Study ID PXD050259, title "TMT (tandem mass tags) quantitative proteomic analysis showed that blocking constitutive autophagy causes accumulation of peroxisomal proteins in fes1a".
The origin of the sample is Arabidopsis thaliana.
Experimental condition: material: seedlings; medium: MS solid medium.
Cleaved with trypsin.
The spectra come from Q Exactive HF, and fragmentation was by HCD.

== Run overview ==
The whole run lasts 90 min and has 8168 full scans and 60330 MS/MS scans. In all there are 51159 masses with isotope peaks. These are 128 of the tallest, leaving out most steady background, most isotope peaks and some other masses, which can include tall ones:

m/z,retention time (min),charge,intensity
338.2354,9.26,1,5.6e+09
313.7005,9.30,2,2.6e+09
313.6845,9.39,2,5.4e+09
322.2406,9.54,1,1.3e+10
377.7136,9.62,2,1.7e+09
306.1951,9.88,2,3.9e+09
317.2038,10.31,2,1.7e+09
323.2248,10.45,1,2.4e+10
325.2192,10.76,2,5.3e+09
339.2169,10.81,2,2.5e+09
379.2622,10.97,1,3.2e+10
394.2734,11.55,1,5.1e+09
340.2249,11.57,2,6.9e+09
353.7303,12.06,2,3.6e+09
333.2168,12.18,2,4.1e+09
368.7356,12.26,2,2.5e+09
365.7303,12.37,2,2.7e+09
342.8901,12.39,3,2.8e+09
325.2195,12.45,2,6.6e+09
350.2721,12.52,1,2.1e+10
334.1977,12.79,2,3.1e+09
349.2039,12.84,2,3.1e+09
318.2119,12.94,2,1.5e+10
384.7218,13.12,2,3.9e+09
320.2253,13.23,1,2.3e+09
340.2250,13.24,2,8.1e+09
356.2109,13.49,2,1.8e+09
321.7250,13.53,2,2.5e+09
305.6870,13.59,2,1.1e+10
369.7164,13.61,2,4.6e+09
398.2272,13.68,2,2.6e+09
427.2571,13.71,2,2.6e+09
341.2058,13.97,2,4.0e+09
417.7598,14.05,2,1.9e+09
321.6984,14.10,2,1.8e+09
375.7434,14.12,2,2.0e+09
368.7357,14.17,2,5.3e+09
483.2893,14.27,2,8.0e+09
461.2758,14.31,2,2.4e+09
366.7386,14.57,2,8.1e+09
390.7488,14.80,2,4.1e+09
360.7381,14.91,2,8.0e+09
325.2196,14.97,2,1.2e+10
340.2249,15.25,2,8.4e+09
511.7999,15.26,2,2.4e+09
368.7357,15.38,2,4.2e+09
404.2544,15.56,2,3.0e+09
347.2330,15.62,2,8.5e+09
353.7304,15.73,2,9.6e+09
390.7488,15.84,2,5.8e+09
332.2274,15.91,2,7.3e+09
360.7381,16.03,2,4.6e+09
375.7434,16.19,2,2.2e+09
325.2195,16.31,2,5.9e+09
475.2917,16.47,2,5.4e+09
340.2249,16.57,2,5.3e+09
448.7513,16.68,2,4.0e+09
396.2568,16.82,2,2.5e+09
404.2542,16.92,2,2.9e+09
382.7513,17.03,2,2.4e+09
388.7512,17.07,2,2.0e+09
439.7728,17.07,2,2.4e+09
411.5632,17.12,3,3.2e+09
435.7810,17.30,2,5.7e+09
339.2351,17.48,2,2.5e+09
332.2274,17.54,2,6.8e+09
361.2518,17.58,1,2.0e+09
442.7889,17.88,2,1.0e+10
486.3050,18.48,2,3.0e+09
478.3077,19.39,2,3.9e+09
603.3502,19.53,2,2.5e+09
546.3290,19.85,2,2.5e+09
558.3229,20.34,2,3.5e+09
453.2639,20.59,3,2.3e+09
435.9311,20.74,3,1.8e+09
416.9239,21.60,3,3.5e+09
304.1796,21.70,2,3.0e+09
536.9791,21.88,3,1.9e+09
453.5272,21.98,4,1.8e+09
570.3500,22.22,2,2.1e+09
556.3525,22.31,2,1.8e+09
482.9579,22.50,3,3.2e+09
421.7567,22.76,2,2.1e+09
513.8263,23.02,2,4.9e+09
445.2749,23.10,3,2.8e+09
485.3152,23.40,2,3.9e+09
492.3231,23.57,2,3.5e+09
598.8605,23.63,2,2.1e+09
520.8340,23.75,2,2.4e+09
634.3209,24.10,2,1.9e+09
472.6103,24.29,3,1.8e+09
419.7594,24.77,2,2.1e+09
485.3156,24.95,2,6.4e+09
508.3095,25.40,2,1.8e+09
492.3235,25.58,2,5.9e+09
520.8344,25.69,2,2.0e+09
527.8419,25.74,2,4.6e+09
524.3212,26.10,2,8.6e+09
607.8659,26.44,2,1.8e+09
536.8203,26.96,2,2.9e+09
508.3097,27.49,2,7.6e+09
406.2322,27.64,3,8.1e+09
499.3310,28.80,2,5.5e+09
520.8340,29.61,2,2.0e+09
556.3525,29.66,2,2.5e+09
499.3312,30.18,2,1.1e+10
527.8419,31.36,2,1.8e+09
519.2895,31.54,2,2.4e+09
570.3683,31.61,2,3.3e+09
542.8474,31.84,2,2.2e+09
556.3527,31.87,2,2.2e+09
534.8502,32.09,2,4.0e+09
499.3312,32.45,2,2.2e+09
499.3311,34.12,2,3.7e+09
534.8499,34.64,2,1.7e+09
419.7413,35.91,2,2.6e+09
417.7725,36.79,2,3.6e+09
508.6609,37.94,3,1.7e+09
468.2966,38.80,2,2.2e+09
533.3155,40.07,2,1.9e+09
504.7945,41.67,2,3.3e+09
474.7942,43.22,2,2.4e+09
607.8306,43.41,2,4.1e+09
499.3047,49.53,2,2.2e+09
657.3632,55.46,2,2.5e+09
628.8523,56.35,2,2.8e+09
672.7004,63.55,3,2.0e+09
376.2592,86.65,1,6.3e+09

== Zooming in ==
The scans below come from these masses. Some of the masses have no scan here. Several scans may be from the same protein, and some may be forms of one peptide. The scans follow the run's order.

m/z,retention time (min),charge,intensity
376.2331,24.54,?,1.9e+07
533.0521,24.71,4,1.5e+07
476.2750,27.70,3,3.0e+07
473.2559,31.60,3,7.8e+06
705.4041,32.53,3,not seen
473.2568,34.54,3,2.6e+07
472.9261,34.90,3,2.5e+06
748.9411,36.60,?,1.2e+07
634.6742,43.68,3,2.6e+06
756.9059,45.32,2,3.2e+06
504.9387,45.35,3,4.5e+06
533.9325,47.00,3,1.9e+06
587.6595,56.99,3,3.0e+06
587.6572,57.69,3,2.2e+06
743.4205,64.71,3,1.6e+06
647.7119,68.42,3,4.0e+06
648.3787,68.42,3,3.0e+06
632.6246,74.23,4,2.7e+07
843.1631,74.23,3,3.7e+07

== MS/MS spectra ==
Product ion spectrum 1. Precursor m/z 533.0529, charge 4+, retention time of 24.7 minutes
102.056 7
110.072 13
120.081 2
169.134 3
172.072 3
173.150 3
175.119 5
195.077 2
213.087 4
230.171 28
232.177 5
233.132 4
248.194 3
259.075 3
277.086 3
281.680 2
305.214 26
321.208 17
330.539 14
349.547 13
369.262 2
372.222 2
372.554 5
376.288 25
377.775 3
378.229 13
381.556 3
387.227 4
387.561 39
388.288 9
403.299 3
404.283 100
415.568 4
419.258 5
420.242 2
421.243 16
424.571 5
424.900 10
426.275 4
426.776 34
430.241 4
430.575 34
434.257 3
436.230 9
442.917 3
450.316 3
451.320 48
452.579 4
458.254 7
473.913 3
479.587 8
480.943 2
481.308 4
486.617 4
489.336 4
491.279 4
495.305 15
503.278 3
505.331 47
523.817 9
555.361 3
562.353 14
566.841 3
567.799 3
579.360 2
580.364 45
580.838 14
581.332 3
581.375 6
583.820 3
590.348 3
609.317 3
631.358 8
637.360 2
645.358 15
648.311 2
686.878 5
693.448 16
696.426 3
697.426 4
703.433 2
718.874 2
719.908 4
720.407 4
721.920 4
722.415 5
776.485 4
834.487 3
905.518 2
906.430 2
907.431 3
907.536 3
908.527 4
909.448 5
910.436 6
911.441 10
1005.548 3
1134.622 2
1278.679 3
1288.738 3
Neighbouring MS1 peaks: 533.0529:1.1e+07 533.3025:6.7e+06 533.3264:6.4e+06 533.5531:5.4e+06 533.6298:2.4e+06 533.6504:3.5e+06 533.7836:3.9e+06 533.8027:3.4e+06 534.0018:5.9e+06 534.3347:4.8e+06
Fragment ions: y1 +K[+304.2071] (451.320), y2 +E (580.364), y3 +I (693.448), b1^2 +[+304.2071]-K[+304.2071] (369.262), b2^2 +D (426.776), b3^2 +H (495.305), b3^3 (330.539), b4^2 +G (523.817), b4^3 (349.547), b5^2 +N (580.838), b5^3 (387.561), b6^2 +E (645.358), b6^3 (430.575), b7^2 +M[+15.9949] (718.874), b7^3 (479.587), y2-18 (562.353), y2-18^2 (281.680), y4-64 (776.485), imm. E (102.056), imm. H (110.072), whole tag (305.214)
Interpretation: [+304.2071]-K[+304.2071]DHGNEM[+15.9949]IEK[+304.2071] [secure, 99%]
Source protein: Peptidyl-prolyl cis-trans isomerase CYP38, chloroplastic (CYP38, Q9SSA5)

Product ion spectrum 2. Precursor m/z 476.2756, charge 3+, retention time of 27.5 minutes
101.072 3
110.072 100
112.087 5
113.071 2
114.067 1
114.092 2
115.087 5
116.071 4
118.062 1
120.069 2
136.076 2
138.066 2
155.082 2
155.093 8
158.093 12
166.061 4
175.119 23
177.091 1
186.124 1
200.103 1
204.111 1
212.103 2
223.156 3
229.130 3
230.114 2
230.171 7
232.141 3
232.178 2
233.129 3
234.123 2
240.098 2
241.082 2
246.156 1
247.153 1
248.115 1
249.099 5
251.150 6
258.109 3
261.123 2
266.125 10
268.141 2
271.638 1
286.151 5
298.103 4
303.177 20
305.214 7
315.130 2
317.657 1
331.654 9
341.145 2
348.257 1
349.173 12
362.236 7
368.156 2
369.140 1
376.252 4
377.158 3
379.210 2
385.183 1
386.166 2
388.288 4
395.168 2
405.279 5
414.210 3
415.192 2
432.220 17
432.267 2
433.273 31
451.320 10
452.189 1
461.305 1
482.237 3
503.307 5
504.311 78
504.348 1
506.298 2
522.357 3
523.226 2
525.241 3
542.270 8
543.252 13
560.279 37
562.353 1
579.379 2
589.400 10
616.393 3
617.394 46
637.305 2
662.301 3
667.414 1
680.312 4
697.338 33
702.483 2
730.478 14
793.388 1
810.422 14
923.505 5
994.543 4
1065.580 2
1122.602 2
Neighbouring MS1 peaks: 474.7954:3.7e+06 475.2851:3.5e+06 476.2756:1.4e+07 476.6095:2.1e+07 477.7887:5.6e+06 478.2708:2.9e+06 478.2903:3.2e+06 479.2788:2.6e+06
Fragment ions: y1 +R (175.119), y2 +A (246.156), y3 +G (303.177), y4 +E (432.220), y5 +Q (560.279), y6 +H (697.338), y6^2 (349.173), y7 +L (810.422), y8 +L (923.505), y9 +A (994.543), y10 +A (1065.580), b1 +[+304.2071]-G (362.236), b2 +A (433.273), b3 +A (504.311), b4 +L (617.394), b5 +L (730.478), y1-17 (158.093), y2-17 (229.130), y3-17 (286.151), y4-18 (414.210), y4-17 (415.192), y5-18 (542.270), y5-17 (543.252), y5-18^2 (271.638), y6-17 (680.312), y7-17 (793.388), a2 (405.279), a4 (589.400), a5 (702.483), int(LH-28) (223.156), int(QE-28) (230.114), int(QE-18) (240.098), int(LH) (251.150), int(QE) (258.109), int(HQ) (266.125), int(QEG) (315.130), int(HQE-18) (377.158), int(LHQ) (379.210), int(QEGA) (386.166), int(HQE) (395.168), int(HQEG) (452.189), imm. Q (101.072), imm. H (110.072), imm. R-17 (112.087), whole tag (305.214)
Interpretation: [+304.2071]-GAALLHQEGAR [secure, 99%]
Source protein: Ribose-phosphate pyrophosphokinase 5, chloroplastic (PRS5, O64888) (or a close relative)

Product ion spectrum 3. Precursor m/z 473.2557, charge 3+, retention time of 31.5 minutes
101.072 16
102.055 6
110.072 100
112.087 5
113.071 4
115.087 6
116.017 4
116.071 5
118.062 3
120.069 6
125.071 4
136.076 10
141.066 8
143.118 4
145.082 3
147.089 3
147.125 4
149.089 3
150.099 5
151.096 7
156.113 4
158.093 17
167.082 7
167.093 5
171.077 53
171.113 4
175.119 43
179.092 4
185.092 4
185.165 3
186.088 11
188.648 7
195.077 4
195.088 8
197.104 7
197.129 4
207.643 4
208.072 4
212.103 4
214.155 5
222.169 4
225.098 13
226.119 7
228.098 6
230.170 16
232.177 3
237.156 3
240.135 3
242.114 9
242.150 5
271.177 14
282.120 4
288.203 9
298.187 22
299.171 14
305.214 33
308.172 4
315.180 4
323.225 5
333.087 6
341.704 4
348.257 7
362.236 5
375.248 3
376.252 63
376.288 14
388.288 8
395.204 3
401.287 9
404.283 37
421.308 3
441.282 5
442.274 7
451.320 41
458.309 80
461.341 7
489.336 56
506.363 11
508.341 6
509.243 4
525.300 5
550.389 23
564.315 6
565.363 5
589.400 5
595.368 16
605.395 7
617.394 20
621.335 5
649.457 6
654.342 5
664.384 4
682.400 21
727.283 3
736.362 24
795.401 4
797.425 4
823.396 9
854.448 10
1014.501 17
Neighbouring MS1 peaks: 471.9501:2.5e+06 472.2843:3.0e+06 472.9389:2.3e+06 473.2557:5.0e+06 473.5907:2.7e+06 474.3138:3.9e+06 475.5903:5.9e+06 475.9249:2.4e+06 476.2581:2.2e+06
Fragment ions: y1 +R (175.119), y2 +I (288.203), y3 +L (401.287), y4 +G (458.309), y5 +H (595.368), y5^2 (298.187), y6 +S (682.400), y6^2 (341.704), y7 +N[+0.9840] (797.425), y8 +G (854.448), b1 +[+304.2071]-V (404.283), b2 +C[+57.0215] (564.315), b3 +G (621.335), b4 +N[+0.9840] (736.362), b5 +S (823.396), b7^2 +HG (509.243), y1-17 (158.093), y2-17 (271.177), y4-17 (441.282), y6-18 (664.384), a1 (376.288), a5 (795.401), int(SHG) (282.120), int(HGL) (308.172), int(C[+57.0215]GN[+0.9840]) (333.087), int(SHGL) (395.204), imm. H (110.072), imm. R-17 (112.087), whole tag (305.214)
Interpretation: [+304.2071]-VC[+57.0215]GN[+0.9840]SHGLIR [secure, 99%]
Source protein: Small ribosomal subunit protein uS14z/uS14y/uS14x (RPS29A, Q680P8)

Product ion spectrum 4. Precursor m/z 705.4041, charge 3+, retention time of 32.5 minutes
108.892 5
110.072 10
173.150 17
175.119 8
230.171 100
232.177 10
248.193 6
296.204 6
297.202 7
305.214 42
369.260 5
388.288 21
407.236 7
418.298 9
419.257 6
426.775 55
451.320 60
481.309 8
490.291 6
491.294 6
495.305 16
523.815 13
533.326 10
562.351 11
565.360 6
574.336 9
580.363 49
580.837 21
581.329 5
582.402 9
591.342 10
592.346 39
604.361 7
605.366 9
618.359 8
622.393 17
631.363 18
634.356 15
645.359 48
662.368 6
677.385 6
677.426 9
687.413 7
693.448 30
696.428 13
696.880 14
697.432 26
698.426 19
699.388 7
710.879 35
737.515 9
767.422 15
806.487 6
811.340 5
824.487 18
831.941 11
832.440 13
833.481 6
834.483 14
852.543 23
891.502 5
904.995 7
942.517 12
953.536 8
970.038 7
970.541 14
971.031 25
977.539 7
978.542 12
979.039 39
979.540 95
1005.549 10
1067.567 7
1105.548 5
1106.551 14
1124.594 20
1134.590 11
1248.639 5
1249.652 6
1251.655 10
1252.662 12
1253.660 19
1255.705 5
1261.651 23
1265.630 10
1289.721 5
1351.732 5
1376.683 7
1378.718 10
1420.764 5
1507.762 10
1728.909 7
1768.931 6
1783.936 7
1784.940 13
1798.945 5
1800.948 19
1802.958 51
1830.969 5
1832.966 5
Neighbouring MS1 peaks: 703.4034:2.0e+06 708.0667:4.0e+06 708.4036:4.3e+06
Fragment ions: y1 +K[+304.2071] (451.320), y2 +E (580.363), y3 +I (693.448), y4 +M (824.487), y5 +E (953.536), y6 +N (1067.567), y7 +G (1124.594), y8 +H (1261.651), y9 +D (1376.683), b1 +[+304.2071]-K[+304.2071] (737.515), b1^2 (369.260), b2 +D (852.543), b2^2 (426.775), b3^2 +H (495.305), b4^2 +G (523.815), b5^2 +N (580.837), b6 +E (1289.721), b6^2 (645.359), b7^2 +M (710.879), b8^2 +I (767.422), b9^2 +E (831.941), y2-18 (562.351), precursor-17^3 (699.388), imm. H (110.072), whole tag (305.214), b9^2 iso1 (832.440)
Interpretation: [+304.2071]-K[+304.2071]DHGNEMIEK[+304.2071] isolated at M+1 [secure, 99%]
Source protein: Peptidyl-prolyl cis-trans isomerase CYP38, chloroplastic (CYP38, Q9SSA5)

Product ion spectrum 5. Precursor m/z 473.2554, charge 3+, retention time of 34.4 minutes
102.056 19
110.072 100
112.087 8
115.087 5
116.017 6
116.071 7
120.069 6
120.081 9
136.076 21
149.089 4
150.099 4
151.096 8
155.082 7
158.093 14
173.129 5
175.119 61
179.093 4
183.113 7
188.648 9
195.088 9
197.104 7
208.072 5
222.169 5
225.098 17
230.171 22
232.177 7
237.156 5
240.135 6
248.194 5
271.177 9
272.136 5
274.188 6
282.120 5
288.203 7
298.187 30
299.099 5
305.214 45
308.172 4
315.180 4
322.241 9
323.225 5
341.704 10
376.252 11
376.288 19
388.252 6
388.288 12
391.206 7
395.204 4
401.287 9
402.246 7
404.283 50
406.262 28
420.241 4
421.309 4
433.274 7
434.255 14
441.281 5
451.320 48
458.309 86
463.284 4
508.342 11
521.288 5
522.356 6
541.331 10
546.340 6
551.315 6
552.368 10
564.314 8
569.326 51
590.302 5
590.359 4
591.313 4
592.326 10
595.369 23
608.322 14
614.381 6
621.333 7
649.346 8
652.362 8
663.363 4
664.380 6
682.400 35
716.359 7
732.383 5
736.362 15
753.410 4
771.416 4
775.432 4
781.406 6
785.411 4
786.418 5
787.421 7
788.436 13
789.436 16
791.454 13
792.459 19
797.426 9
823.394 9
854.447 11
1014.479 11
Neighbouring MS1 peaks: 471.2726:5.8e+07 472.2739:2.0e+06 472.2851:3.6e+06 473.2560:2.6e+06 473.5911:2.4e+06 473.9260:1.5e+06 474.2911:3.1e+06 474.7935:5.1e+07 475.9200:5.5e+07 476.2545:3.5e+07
Same precursor as scan 3, but 3 min later. Recurring here: that scan's y3, y4, y5, y5^2, y6, y6^2, y7 and y8.
Fragment ions: y1 +R (175.119), y2 +I (288.203), y3 +L (401.287), y4 +G (458.309), y5 +H (595.369), y5^2 (298.187), y6 +S (682.400), y6^2 (341.704), y7 +N[+0.9840] (797.426), y8 +G (854.447), y9 +C[+57.0215] (1014.479), b1 +[+304.2071]-V (404.283), b2 +C[+57.0215] (564.314), b3 +G (621.333), b4 +N[+0.9840] (736.362), b5 +S (823.394), y1-17 (158.093), y2-17 (271.177), y4-17 (441.281), a1 (376.288), int(HG) (195.088), int(SH-28) (197.104), int(SH) (225.098), int(SHG) (282.120), int(HGL) (308.172), int(SHGL) (395.204), imm. H (110.072), imm. R-17 (112.087), whole tag (305.214)
Interpretation: [+304.2071]-VC[+57.0215]GN[+0.9840]SHGLIR [secure, 99%]
Source protein: Small ribosomal subunit protein uS14z/uS14y/uS14x (RPS29A, Q680P8)

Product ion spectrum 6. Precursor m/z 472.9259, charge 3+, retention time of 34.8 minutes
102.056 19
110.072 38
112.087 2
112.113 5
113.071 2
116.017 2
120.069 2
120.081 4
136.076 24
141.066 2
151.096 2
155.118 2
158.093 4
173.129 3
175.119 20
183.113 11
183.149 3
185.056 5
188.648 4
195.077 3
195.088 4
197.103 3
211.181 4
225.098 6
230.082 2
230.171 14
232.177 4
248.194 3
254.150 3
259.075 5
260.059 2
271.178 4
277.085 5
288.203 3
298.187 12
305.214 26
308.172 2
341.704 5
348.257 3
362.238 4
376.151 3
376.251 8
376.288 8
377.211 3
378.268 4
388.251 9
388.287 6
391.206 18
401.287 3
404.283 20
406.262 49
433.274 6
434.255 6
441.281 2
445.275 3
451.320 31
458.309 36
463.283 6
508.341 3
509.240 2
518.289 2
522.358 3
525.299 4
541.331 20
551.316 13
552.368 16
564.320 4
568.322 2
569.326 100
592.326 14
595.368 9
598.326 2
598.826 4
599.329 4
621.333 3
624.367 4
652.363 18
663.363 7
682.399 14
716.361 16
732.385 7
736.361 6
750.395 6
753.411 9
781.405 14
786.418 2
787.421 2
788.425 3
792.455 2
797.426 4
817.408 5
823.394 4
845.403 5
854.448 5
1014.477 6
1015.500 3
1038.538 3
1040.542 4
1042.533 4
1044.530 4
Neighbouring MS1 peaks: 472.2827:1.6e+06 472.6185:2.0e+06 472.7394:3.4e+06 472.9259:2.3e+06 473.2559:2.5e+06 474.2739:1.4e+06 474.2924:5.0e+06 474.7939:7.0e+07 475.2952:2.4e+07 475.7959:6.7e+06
Relative to scan 5, the neutral mass is about 0.99 Da lighter. Recurring here: scan 5's y1, y2, y3, y4, y5, y5^2, y6 and y6^2.
Fragment ions: y1 +R (175.119), y2 +I (288.203), y3 +L (401.287), y4 +G (458.309), y5 +H (595.368), y5^2 (298.187), y6 +S (682.399), y6^2 (341.704), b1 +[+304.2071]-V (404.283), b3 +C[+57.0215]G (621.333), y1-17 (158.093), y2-17 (271.178), y4-17 (441.281), a1 (376.288), int(HGL) (308.172), imm. H (110.072), imm. R-17 (112.087), whole tag (305.214)
Interpretation: [+304.2071]-VC[+57.0215]GNSHGLIR [probable, 90%]
Source protein: Small ribosomal subunit protein uS14z/uS14y/uS14x (RPS29A, Q680P8)

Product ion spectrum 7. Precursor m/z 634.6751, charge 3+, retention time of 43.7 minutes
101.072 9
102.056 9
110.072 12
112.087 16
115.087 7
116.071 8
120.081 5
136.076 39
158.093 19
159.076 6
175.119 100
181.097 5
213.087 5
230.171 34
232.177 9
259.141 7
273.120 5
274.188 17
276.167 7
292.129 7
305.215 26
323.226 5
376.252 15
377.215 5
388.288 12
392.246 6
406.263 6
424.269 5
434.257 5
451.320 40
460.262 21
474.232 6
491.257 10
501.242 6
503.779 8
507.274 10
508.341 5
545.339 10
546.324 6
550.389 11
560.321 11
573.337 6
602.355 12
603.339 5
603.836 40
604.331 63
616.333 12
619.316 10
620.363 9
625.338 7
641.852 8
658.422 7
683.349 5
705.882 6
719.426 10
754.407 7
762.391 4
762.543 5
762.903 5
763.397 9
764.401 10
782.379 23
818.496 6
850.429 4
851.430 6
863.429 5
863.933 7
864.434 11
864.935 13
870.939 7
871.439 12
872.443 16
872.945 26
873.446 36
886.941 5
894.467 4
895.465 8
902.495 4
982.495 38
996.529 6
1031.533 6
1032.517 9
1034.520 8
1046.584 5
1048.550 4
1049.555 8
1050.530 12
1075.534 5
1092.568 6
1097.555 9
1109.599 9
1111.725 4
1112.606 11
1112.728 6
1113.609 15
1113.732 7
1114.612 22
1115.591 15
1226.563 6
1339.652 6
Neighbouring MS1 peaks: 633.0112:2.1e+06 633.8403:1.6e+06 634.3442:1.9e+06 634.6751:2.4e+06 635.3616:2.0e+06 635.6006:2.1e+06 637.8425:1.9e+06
Fragment ions: y1 +R (175.119), y2 +T (276.167), y3 +T (377.215), y4 +N (491.257), y5 +Q (619.316), y6 +Y (782.379), y7 +I (895.465), y8 +S (982.495), y10 +ED (1226.563), y11 +L (1339.652), b1 +[+304.2071]-T (406.263), b5^2 (460.262), b6^2 +S (503.779), b7^2 +I (560.321), b8^2 +Y (641.852), b9^2 +Q (705.882), b10^2 +N (762.903), y1-17 (158.093), y2-17 (259.141), y4-17 (474.232), b2-17 (545.339), b3-17 (658.422), b5-17 (902.495), imm. Q (101.072), imm. E (102.056), imm. R-17 (112.087), imm. Y (136.076), whole tag (305.215), b10^2 iso1 (763.397)
Interpretation: [+304.2071]-TRLEDSIYQNTTR isolated at M+1 [secure, 99%]
Source protein: Ribose-phosphate pyrophosphokinase 5, chloroplastic (PRS5, O64888)

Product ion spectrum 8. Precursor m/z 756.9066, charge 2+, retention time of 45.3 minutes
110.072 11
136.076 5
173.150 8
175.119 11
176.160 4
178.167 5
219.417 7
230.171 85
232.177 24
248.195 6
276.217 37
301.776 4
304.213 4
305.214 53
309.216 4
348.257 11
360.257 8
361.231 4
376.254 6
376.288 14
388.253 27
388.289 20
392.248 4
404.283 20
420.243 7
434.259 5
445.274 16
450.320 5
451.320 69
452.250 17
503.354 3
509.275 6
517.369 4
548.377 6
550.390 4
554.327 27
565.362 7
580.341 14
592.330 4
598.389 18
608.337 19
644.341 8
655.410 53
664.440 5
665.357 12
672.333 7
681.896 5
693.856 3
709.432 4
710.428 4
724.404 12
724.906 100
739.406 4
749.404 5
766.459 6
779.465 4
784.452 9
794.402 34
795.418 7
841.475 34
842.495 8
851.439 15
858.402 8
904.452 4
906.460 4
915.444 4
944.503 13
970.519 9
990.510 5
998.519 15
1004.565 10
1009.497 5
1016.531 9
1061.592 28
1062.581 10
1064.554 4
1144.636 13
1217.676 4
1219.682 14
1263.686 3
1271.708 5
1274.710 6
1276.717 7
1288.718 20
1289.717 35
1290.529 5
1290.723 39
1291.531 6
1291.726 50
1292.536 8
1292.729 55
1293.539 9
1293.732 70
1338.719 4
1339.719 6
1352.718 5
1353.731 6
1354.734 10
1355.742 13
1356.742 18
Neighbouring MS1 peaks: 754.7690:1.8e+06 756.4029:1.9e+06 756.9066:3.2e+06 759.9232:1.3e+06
Fragment ions: y1 +K[+304.2071] (451.320), y2 +F (598.389), y3 +G (655.410), y4 +E (784.452), y5 +G (841.475), b1 +[+304.2071]-M[+15.9949] (452.250), b2 +G (509.275), b3 +Y (672.333), b5 +GE (858.402), b2-64 (445.274), b3-64 (608.337), b4-64 (665.357), b5-64 (794.402), a3 (644.341), precursor-64^2 (724.906), imm. Y (136.076), whole tag (305.214)
Interpretation: [+304.2071]-M[+15.9949]GYGEGFK[+304.2071] [secure, 99%]
Source protein: Small COPII coat GTPase SAR1A (SAR1A, O04834) (or a close relative)

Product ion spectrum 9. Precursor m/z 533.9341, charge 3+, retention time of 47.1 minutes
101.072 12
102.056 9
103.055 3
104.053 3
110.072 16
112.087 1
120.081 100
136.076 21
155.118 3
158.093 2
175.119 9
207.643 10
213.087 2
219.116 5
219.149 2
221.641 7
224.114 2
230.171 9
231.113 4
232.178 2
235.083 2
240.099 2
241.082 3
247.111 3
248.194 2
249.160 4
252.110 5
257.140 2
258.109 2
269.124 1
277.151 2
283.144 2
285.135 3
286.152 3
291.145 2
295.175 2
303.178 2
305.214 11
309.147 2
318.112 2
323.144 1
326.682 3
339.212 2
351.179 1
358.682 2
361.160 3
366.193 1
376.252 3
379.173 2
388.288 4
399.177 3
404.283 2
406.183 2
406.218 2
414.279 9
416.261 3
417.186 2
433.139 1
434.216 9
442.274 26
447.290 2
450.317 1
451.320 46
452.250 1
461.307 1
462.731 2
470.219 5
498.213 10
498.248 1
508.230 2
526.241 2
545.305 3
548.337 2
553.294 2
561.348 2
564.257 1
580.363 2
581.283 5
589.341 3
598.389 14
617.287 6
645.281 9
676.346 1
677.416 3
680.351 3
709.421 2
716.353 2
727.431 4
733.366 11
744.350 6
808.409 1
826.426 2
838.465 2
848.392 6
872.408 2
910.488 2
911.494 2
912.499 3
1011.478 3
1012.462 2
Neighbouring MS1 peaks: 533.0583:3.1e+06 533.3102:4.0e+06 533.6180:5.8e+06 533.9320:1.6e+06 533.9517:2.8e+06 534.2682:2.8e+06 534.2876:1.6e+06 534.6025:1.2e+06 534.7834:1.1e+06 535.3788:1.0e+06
Fragment ions: y1 +R (175.119), y2 +Q (303.178), y3 +I (416.261), y4 +E (545.305), y5 +M (676.346), y6 +G (733.366), y7 +D (848.392), b1 +[+304.2071]-H (442.274), b1^2 (221.641), b2 +F (589.341), b2^2 (295.175), b4^2 +YD (434.216), b5^2 +G (462.731), y1-17 (158.093), y2-17 (286.152), a1 (414.279), a2 (561.348), int(GME) (318.112), int(DGME) (433.139), imm. Q (101.072), imm. E (102.056), imm. M (104.053), imm. H (110.072), imm. R-17 (112.087), imm. F (120.081), imm. Y (136.076), whole tag (305.214)
Interpretation: [+304.2071]-HFYDGMEIQR [secure, 99%]
Source protein: Peptidyl-prolyl cis-trans isomerase CYP38, chloroplastic (CYP38, Q9SSA5)

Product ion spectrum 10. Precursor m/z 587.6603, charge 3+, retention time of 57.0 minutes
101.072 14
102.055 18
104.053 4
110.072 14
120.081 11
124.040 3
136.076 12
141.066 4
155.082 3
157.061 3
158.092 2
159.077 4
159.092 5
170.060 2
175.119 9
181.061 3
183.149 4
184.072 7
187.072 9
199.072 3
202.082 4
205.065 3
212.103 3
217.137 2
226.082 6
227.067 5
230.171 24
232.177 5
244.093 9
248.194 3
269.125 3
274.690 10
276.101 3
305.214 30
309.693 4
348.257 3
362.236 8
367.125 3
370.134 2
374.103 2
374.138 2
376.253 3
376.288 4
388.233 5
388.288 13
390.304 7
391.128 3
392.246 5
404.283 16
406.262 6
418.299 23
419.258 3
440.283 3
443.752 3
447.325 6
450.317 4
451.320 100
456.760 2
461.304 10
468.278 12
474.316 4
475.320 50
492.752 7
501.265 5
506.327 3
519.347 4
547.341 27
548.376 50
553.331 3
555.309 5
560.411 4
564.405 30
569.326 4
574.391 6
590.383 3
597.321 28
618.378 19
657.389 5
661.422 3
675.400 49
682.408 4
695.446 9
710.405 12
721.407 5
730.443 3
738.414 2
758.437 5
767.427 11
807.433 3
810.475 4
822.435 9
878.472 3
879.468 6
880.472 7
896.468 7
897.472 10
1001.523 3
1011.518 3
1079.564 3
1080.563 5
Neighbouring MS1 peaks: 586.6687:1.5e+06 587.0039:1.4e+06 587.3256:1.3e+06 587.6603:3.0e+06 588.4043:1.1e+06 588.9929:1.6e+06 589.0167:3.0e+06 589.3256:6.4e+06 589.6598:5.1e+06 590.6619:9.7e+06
Fragment ions: y1 +K[+304.2071] (451.320), y2 +L (564.405), y3 +M (695.446), y4 +D (810.475), b1 +[+304.2071]-L (418.299), b2 +E (547.341), b3 +A (618.378), b4 +G (675.400), b5 +M[+15.9949] (822.435), b4-18 (657.389), b5-64 (758.437), b7-64 (1001.523), a1 (390.304), a2 (519.347), a3 (590.383), int(AGM[+15.9949]) (276.101), int(M[+15.9949]QD) (391.128), imm. Q (101.072), imm. E (102.055), imm. M (104.053), whole tag (305.214)
Interpretation: [+304.2071]-LEAGM[+15.9949]QDMLK[+304.2071] isolated at M+1 [secure, 99%]
Source protein: Peptidyl-prolyl cis-trans isomerase CYP38, chloroplastic (CYP38, Q9SSA5)

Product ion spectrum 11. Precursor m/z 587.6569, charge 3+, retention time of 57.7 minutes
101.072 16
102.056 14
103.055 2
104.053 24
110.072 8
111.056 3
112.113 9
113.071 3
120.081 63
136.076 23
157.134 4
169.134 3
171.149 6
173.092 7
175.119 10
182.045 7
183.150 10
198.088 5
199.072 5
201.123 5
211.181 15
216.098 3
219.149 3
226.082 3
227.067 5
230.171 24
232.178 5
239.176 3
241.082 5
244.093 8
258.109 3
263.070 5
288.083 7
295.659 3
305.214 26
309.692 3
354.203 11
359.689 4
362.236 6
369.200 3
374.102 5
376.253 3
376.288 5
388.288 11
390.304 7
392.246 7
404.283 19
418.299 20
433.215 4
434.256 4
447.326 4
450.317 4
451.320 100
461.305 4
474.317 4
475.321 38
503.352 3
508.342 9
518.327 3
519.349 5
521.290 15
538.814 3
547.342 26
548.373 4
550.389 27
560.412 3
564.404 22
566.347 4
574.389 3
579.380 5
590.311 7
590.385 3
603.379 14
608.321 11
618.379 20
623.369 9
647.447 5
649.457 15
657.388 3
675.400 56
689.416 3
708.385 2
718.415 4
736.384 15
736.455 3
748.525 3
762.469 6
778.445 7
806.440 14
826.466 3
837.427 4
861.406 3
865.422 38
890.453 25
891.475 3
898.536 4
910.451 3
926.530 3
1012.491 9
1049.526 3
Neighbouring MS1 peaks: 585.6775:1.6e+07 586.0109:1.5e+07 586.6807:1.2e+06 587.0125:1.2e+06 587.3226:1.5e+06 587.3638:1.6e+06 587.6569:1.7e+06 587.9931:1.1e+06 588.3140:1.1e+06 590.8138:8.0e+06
Fragment ions: y1 +K[+304.2071] (451.320), y2 +L (564.404), y4 +DM[+15.9949] (826.466), b1 +[+304.2071]-L (418.299), b2 +E (547.342), b3 +A (618.379), b4 +G (675.400), b5 +M (806.440), b7 +QD (1049.526), y4-64 (762.469), b4-18 (657.388), a1 (390.304), a2 (519.349), a3 (590.385), a5 (778.445), int(EAG) (258.109), imm. Q (101.072), imm. E (102.056), imm. M (104.053), whole tag (305.214)
Interpretation: [+304.2071]-LEAGMQDM[+15.9949]LK[+304.2071] isolated at M+1 [secure, 99%]
Source protein: Peptidyl-prolyl cis-trans isomerase CYP38, chloroplastic (CYP38, Q9SSA5)

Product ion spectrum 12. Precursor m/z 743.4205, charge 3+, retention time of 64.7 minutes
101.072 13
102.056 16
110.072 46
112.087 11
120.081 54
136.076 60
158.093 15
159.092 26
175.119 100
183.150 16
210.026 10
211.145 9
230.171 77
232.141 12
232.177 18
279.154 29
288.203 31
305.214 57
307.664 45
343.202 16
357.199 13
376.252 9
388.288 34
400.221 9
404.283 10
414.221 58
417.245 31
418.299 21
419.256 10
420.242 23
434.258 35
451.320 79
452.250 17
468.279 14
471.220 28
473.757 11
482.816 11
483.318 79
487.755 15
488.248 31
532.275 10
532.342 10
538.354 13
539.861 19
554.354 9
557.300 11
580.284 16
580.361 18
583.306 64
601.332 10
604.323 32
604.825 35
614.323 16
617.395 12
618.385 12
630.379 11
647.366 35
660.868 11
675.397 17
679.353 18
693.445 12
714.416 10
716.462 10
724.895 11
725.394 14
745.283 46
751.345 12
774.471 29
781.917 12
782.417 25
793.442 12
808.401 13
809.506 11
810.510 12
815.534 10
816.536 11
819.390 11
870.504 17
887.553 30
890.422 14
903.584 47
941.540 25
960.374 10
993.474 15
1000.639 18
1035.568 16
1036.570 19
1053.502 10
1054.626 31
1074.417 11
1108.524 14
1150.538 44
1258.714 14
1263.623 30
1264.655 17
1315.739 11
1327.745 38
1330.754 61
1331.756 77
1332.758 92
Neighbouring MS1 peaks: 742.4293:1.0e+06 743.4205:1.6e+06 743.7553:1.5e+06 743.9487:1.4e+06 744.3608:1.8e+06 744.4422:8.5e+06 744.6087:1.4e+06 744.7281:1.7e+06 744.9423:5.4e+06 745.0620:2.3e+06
Fragment ions: y1 +R (175.119), y2 +L (288.203), y3 +E (417.245), y4 +D (532.275), y7 +ASE (819.390), y8 +A (890.422), y10 +PY (1150.538), y11 +I (1263.623), b3^2 +[+304.2071]-K[+304.2071]ID (483.318), b4^2 +I (539.861), y1-17 (158.093), y3-17 (400.221), imm. E (102.056), imm. R-17 (112.087), imm. Y (136.076), whole tag (305.214)
Interpretation: [+304.2071]-K[+304.2071]IDIPYAASEDELR [secure, 98%]
Source protein: Small COPII coat GTPase SAR1A (SAR1A, O04834) (or a close relative)

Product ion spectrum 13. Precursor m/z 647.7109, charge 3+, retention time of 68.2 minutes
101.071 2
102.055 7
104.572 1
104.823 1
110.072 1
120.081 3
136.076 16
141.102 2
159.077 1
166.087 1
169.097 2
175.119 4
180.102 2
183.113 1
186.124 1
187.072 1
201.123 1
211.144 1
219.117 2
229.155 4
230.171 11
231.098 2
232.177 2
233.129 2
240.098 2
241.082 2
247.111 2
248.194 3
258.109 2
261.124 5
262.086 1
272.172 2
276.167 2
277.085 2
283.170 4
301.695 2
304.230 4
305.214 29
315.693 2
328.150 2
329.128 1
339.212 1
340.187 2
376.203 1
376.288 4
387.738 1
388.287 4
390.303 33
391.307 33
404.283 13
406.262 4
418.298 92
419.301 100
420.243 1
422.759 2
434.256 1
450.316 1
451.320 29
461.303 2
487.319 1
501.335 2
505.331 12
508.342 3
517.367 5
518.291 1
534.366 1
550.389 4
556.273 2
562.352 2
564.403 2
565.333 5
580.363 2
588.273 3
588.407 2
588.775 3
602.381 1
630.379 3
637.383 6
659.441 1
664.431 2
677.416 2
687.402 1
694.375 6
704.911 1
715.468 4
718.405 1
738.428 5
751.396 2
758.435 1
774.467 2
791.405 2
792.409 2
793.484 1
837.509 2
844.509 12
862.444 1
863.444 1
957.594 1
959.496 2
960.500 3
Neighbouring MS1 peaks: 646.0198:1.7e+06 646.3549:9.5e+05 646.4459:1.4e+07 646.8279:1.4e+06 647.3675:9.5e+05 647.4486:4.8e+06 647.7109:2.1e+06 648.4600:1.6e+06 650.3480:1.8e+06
Fragment ions: y1 +K[+304.2071] (451.320), y2 +E (580.363), y3 +G (637.383), y4 +T (738.428), b1 +[+304.2071]-T (406.262), b2 +V (505.331), b3 +P (602.381), b4 +L (715.468), b5 +E (844.509), b6 +I (957.594), y2-18 (562.352), b2-18 (487.319), imm. E (102.055), whole tag (305.214)
Interpretation: [+304.2071]-TVPLEIM[+15.9949]VTGEK[+304.2071] [probable, 90%]
Source protein: Peptidyl-prolyl cis-trans isomerase CYP38, chloroplastic (CYP38, Q9SSA5)
Likely also present: [+304.2071]-LM[+15.9949]ADAASPAC[+57.0215]ILETR/3 at m/z 647.00, with y1 (175.119), y2 (276.167), y4 (518.291), b2 (565.333), b4 (751.396), y6 (791.405), y7 (862.444), y8 (959.496)

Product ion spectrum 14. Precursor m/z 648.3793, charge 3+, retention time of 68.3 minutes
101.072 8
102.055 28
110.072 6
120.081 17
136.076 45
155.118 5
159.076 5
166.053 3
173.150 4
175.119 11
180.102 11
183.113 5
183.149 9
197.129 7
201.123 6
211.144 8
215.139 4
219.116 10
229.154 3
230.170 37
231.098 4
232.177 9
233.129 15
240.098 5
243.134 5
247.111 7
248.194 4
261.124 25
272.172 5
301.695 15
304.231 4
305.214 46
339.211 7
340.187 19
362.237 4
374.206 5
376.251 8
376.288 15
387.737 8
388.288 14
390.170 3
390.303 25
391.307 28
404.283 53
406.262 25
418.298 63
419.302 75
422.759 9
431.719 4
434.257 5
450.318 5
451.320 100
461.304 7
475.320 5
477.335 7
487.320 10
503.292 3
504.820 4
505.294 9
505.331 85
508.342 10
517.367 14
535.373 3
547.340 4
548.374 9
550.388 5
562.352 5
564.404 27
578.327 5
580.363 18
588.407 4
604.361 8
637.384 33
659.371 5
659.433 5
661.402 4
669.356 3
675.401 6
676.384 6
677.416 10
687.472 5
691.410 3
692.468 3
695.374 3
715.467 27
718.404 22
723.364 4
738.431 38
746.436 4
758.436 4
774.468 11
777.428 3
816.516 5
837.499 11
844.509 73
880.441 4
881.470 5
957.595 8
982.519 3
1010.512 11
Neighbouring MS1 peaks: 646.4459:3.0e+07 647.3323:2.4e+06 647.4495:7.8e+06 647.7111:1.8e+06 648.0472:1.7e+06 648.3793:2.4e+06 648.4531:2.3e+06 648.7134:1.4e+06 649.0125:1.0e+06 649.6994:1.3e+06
Fragment ions: y1 +K[+304.2071] (451.320), y2 +E (580.363), y3 +G (637.384), y4 +T (738.431), y5 +V (837.499), b1 +[+304.2071]-T (406.262), b2 +V (505.331), b4 +PL (715.467), b5 +E (844.509), b6 +I (957.595), y2-18 (562.352), b2-18 (487.320), a2 (477.335), a4 (687.472), a5 (816.516), int(PLE) (340.187), int(EIM[+15.9949]) (390.170), imm. E (102.055), whole tag (305.214)
Interpretation: [+304.2071]-TVPLEIM[+15.9949]VTGEK[+304.2071] isolated at M+2 [secure, 99%]
Source protein: Peptidyl-prolyl cis-trans isomerase CYP38, chloroplastic (CYP38, Q9SSA5)

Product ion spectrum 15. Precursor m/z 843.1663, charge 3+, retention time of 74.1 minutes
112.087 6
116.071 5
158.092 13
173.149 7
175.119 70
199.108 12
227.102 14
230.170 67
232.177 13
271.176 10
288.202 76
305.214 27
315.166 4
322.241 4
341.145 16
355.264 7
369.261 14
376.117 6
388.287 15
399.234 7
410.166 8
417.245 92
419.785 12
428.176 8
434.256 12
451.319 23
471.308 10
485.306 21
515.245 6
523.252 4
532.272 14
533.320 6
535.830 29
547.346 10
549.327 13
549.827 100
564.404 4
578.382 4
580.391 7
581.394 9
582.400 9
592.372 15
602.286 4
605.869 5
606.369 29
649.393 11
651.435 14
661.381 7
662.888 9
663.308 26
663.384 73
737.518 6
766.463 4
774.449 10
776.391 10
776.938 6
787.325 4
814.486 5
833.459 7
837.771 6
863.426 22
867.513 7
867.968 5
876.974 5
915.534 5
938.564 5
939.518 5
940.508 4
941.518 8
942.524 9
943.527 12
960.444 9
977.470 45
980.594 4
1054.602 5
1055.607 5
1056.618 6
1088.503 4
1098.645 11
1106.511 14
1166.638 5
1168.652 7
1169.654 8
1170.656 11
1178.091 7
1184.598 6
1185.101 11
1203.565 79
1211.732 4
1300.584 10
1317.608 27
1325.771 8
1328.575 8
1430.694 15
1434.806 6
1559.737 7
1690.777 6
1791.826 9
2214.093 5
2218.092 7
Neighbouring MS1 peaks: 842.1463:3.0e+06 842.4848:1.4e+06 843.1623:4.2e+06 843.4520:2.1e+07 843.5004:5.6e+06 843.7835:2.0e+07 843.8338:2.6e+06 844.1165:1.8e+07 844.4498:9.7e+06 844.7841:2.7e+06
Fragment ions: y1 +K[+304.2071] (451.319), y2 +L (564.404), y3 +S (651.435), y4 +D (766.463), y5 +T (867.513), y6 +I (980.594), y10 (1434.806), b1 +[+304.2071]-E (434.256), b2 +V (533.320), b3 +Q (661.381), b4^2 +K[+304.2071] (547.346), b8^2 (774.449), whole tag (305.214)
Interpretation: [+304.2071]-EVQK[+304.2071]PLEDITDSLK[+304.2071] [probable, 90%]
Source protein: Peptidyl-prolyl cis-trans isomerase CYP38, chloroplastic (CYP38, Q9SSA5)

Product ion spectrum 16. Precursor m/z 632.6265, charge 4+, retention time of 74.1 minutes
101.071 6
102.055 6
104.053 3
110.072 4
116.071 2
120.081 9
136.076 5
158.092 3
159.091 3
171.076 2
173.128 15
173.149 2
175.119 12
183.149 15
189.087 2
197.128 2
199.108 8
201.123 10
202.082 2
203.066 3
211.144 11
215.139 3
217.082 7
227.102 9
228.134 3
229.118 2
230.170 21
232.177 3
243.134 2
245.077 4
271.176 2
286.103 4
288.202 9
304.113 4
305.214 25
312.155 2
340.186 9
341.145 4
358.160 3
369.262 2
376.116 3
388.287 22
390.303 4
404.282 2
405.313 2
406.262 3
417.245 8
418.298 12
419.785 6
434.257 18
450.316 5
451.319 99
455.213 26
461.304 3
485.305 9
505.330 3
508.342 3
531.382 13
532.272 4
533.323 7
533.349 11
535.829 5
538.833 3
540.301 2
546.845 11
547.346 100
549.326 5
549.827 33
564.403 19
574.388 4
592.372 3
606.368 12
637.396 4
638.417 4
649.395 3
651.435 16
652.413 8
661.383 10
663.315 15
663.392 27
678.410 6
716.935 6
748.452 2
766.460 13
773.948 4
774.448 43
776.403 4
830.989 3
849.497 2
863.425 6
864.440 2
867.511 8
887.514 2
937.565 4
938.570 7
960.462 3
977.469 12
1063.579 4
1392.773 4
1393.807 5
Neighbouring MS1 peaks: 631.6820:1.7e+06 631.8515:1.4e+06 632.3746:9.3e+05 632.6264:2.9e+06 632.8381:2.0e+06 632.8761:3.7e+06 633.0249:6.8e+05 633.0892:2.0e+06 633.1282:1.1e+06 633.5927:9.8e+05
Same neutral mass as scan 15, at another charge and at about the same time. The peaks in common include that scan's b3, b4^2, b8^2, y1, y2, y3, y4 and y5.
Fragment ions: y1 +K[+304.2071] (451.319), y2 +L (564.403), y3 +S (651.435), y4 +D (766.460), y5 +T (867.511), b1 +[+304.2071]-E (434.257), b2 +V (533.323), b3 +Q (661.383), b4^2 +K[+304.2071] (547.346), b6^2 +PL (652.413), b7^2 +E (716.935), b8^2 +D (774.448), b9^2 +I (830.989), y4-18 (748.452), y5-18 (849.497), b4-17^2 (538.833), a1 (406.262), a2 (505.330), int(TDS-18) (286.103), int(TDS) (304.113), int(PLE) (340.186), int(LED) (358.160), int(PLED) (455.213), imm. Q (101.071), imm. E (102.055), whole tag (305.214)
Interpretation: [+304.2071]-EVQK[+304.2071]PLEDITDSLK[+304.2071] [secure, 99%]
Source protein: Peptidyl-prolyl cis-trans isomerase CYP38, chloroplastic (CYP38, Q9SSA5)

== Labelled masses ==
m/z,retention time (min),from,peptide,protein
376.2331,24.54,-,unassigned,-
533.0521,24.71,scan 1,[+304.2071]-K[+304.2071]DHGNEM[+15.9949]IEK[+304.2071],CYP38
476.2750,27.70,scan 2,[+304.2071]-GAALLHQEGAR,PRS5 (or a close relative)
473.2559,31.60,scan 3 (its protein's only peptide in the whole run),[+304.2071]-VC[+57.0215]GN[+0.9840]SHGLIR,RPS29A (rests on one peptide)
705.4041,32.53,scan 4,[+304.2071]-K[+304.2071]DHGNEMIEK[+304.2071] isolated at M+1,CYP38
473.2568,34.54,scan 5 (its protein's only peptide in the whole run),[+304.2071]-VC[+57.0215]GN[+0.9840]SHGLIR,RPS29A (rests on one peptide)
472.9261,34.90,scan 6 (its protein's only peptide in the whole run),[+304.2071]-VC[+57.0215]GNSHGLIR,RPS29A (rests on one peptide)
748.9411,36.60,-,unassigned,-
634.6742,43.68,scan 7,[+304.2071]-TRLEDSIYQNTTR isolated at M+1,PRS5
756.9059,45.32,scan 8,[+304.2071]-M[+15.9949]GYGEGFK[+304.2071],SAR1A (or a close relative)
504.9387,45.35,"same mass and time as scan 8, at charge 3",[+304.2071]-M[+15.9949]GYGEGFK[+304.2071],SAR1A (or a close relative)
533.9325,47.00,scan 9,[+304.2071]-HFYDGMEIQR,CYP38
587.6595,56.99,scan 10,[+304.2071]-LEAGM[+15.9949]QDMLK[+304.2071] isolated at M+1,CYP38
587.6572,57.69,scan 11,[+304.2071]-LEAGMQDM[+15.9949]LK[+304.2071] isolated at M+1,CYP38
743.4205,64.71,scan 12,[+304.2071]-K[+304.2071]IDIPYAASEDELR,SAR1A (or a close relative)
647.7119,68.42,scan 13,[+304.2071]-TVPLEIM[+15.9949]VTGEK[+304.2071],CYP38
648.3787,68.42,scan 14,[+304.2071]-TVPLEIM[+15.9949]VTGEK[+304.2071] isolated at M+2,CYP38
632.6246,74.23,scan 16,[+304.2071]-EVQK[+304.2071]PLEDITDSLK[+304.2071],CYP38
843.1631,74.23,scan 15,[+304.2071]-EVQK[+304.2071]PLEDITDSLK[+304.2071],CYP38

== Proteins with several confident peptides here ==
- Scans 1, 4, 9, 10, 11, 13, 14, 15 and 16: 5 peptides of Peptidyl-prolyl cis-trans isomerase CYP38, chloroplastic (CYP38, Q9SSA5). These scans cover residues 120-133, 170-189, 281-290 and 318-329 of its 437 residues.
- Scans 2 and 7: 2 peptides of Ribose-phosphate pyrophosphokinase 5, chloroplastic (PRS5, O64888). These scans cover residues 65-77 and 307-317 of its 394 residues. 1 of the peptides could also come from a close relative.
- Scans 8 and 12: 2 peptides of Small COPII coat GTPase SAR1A (SAR1A, O04834). These scans cover residues 130-143 and 179-186 of its 193 residues. Each could also come from a close relative.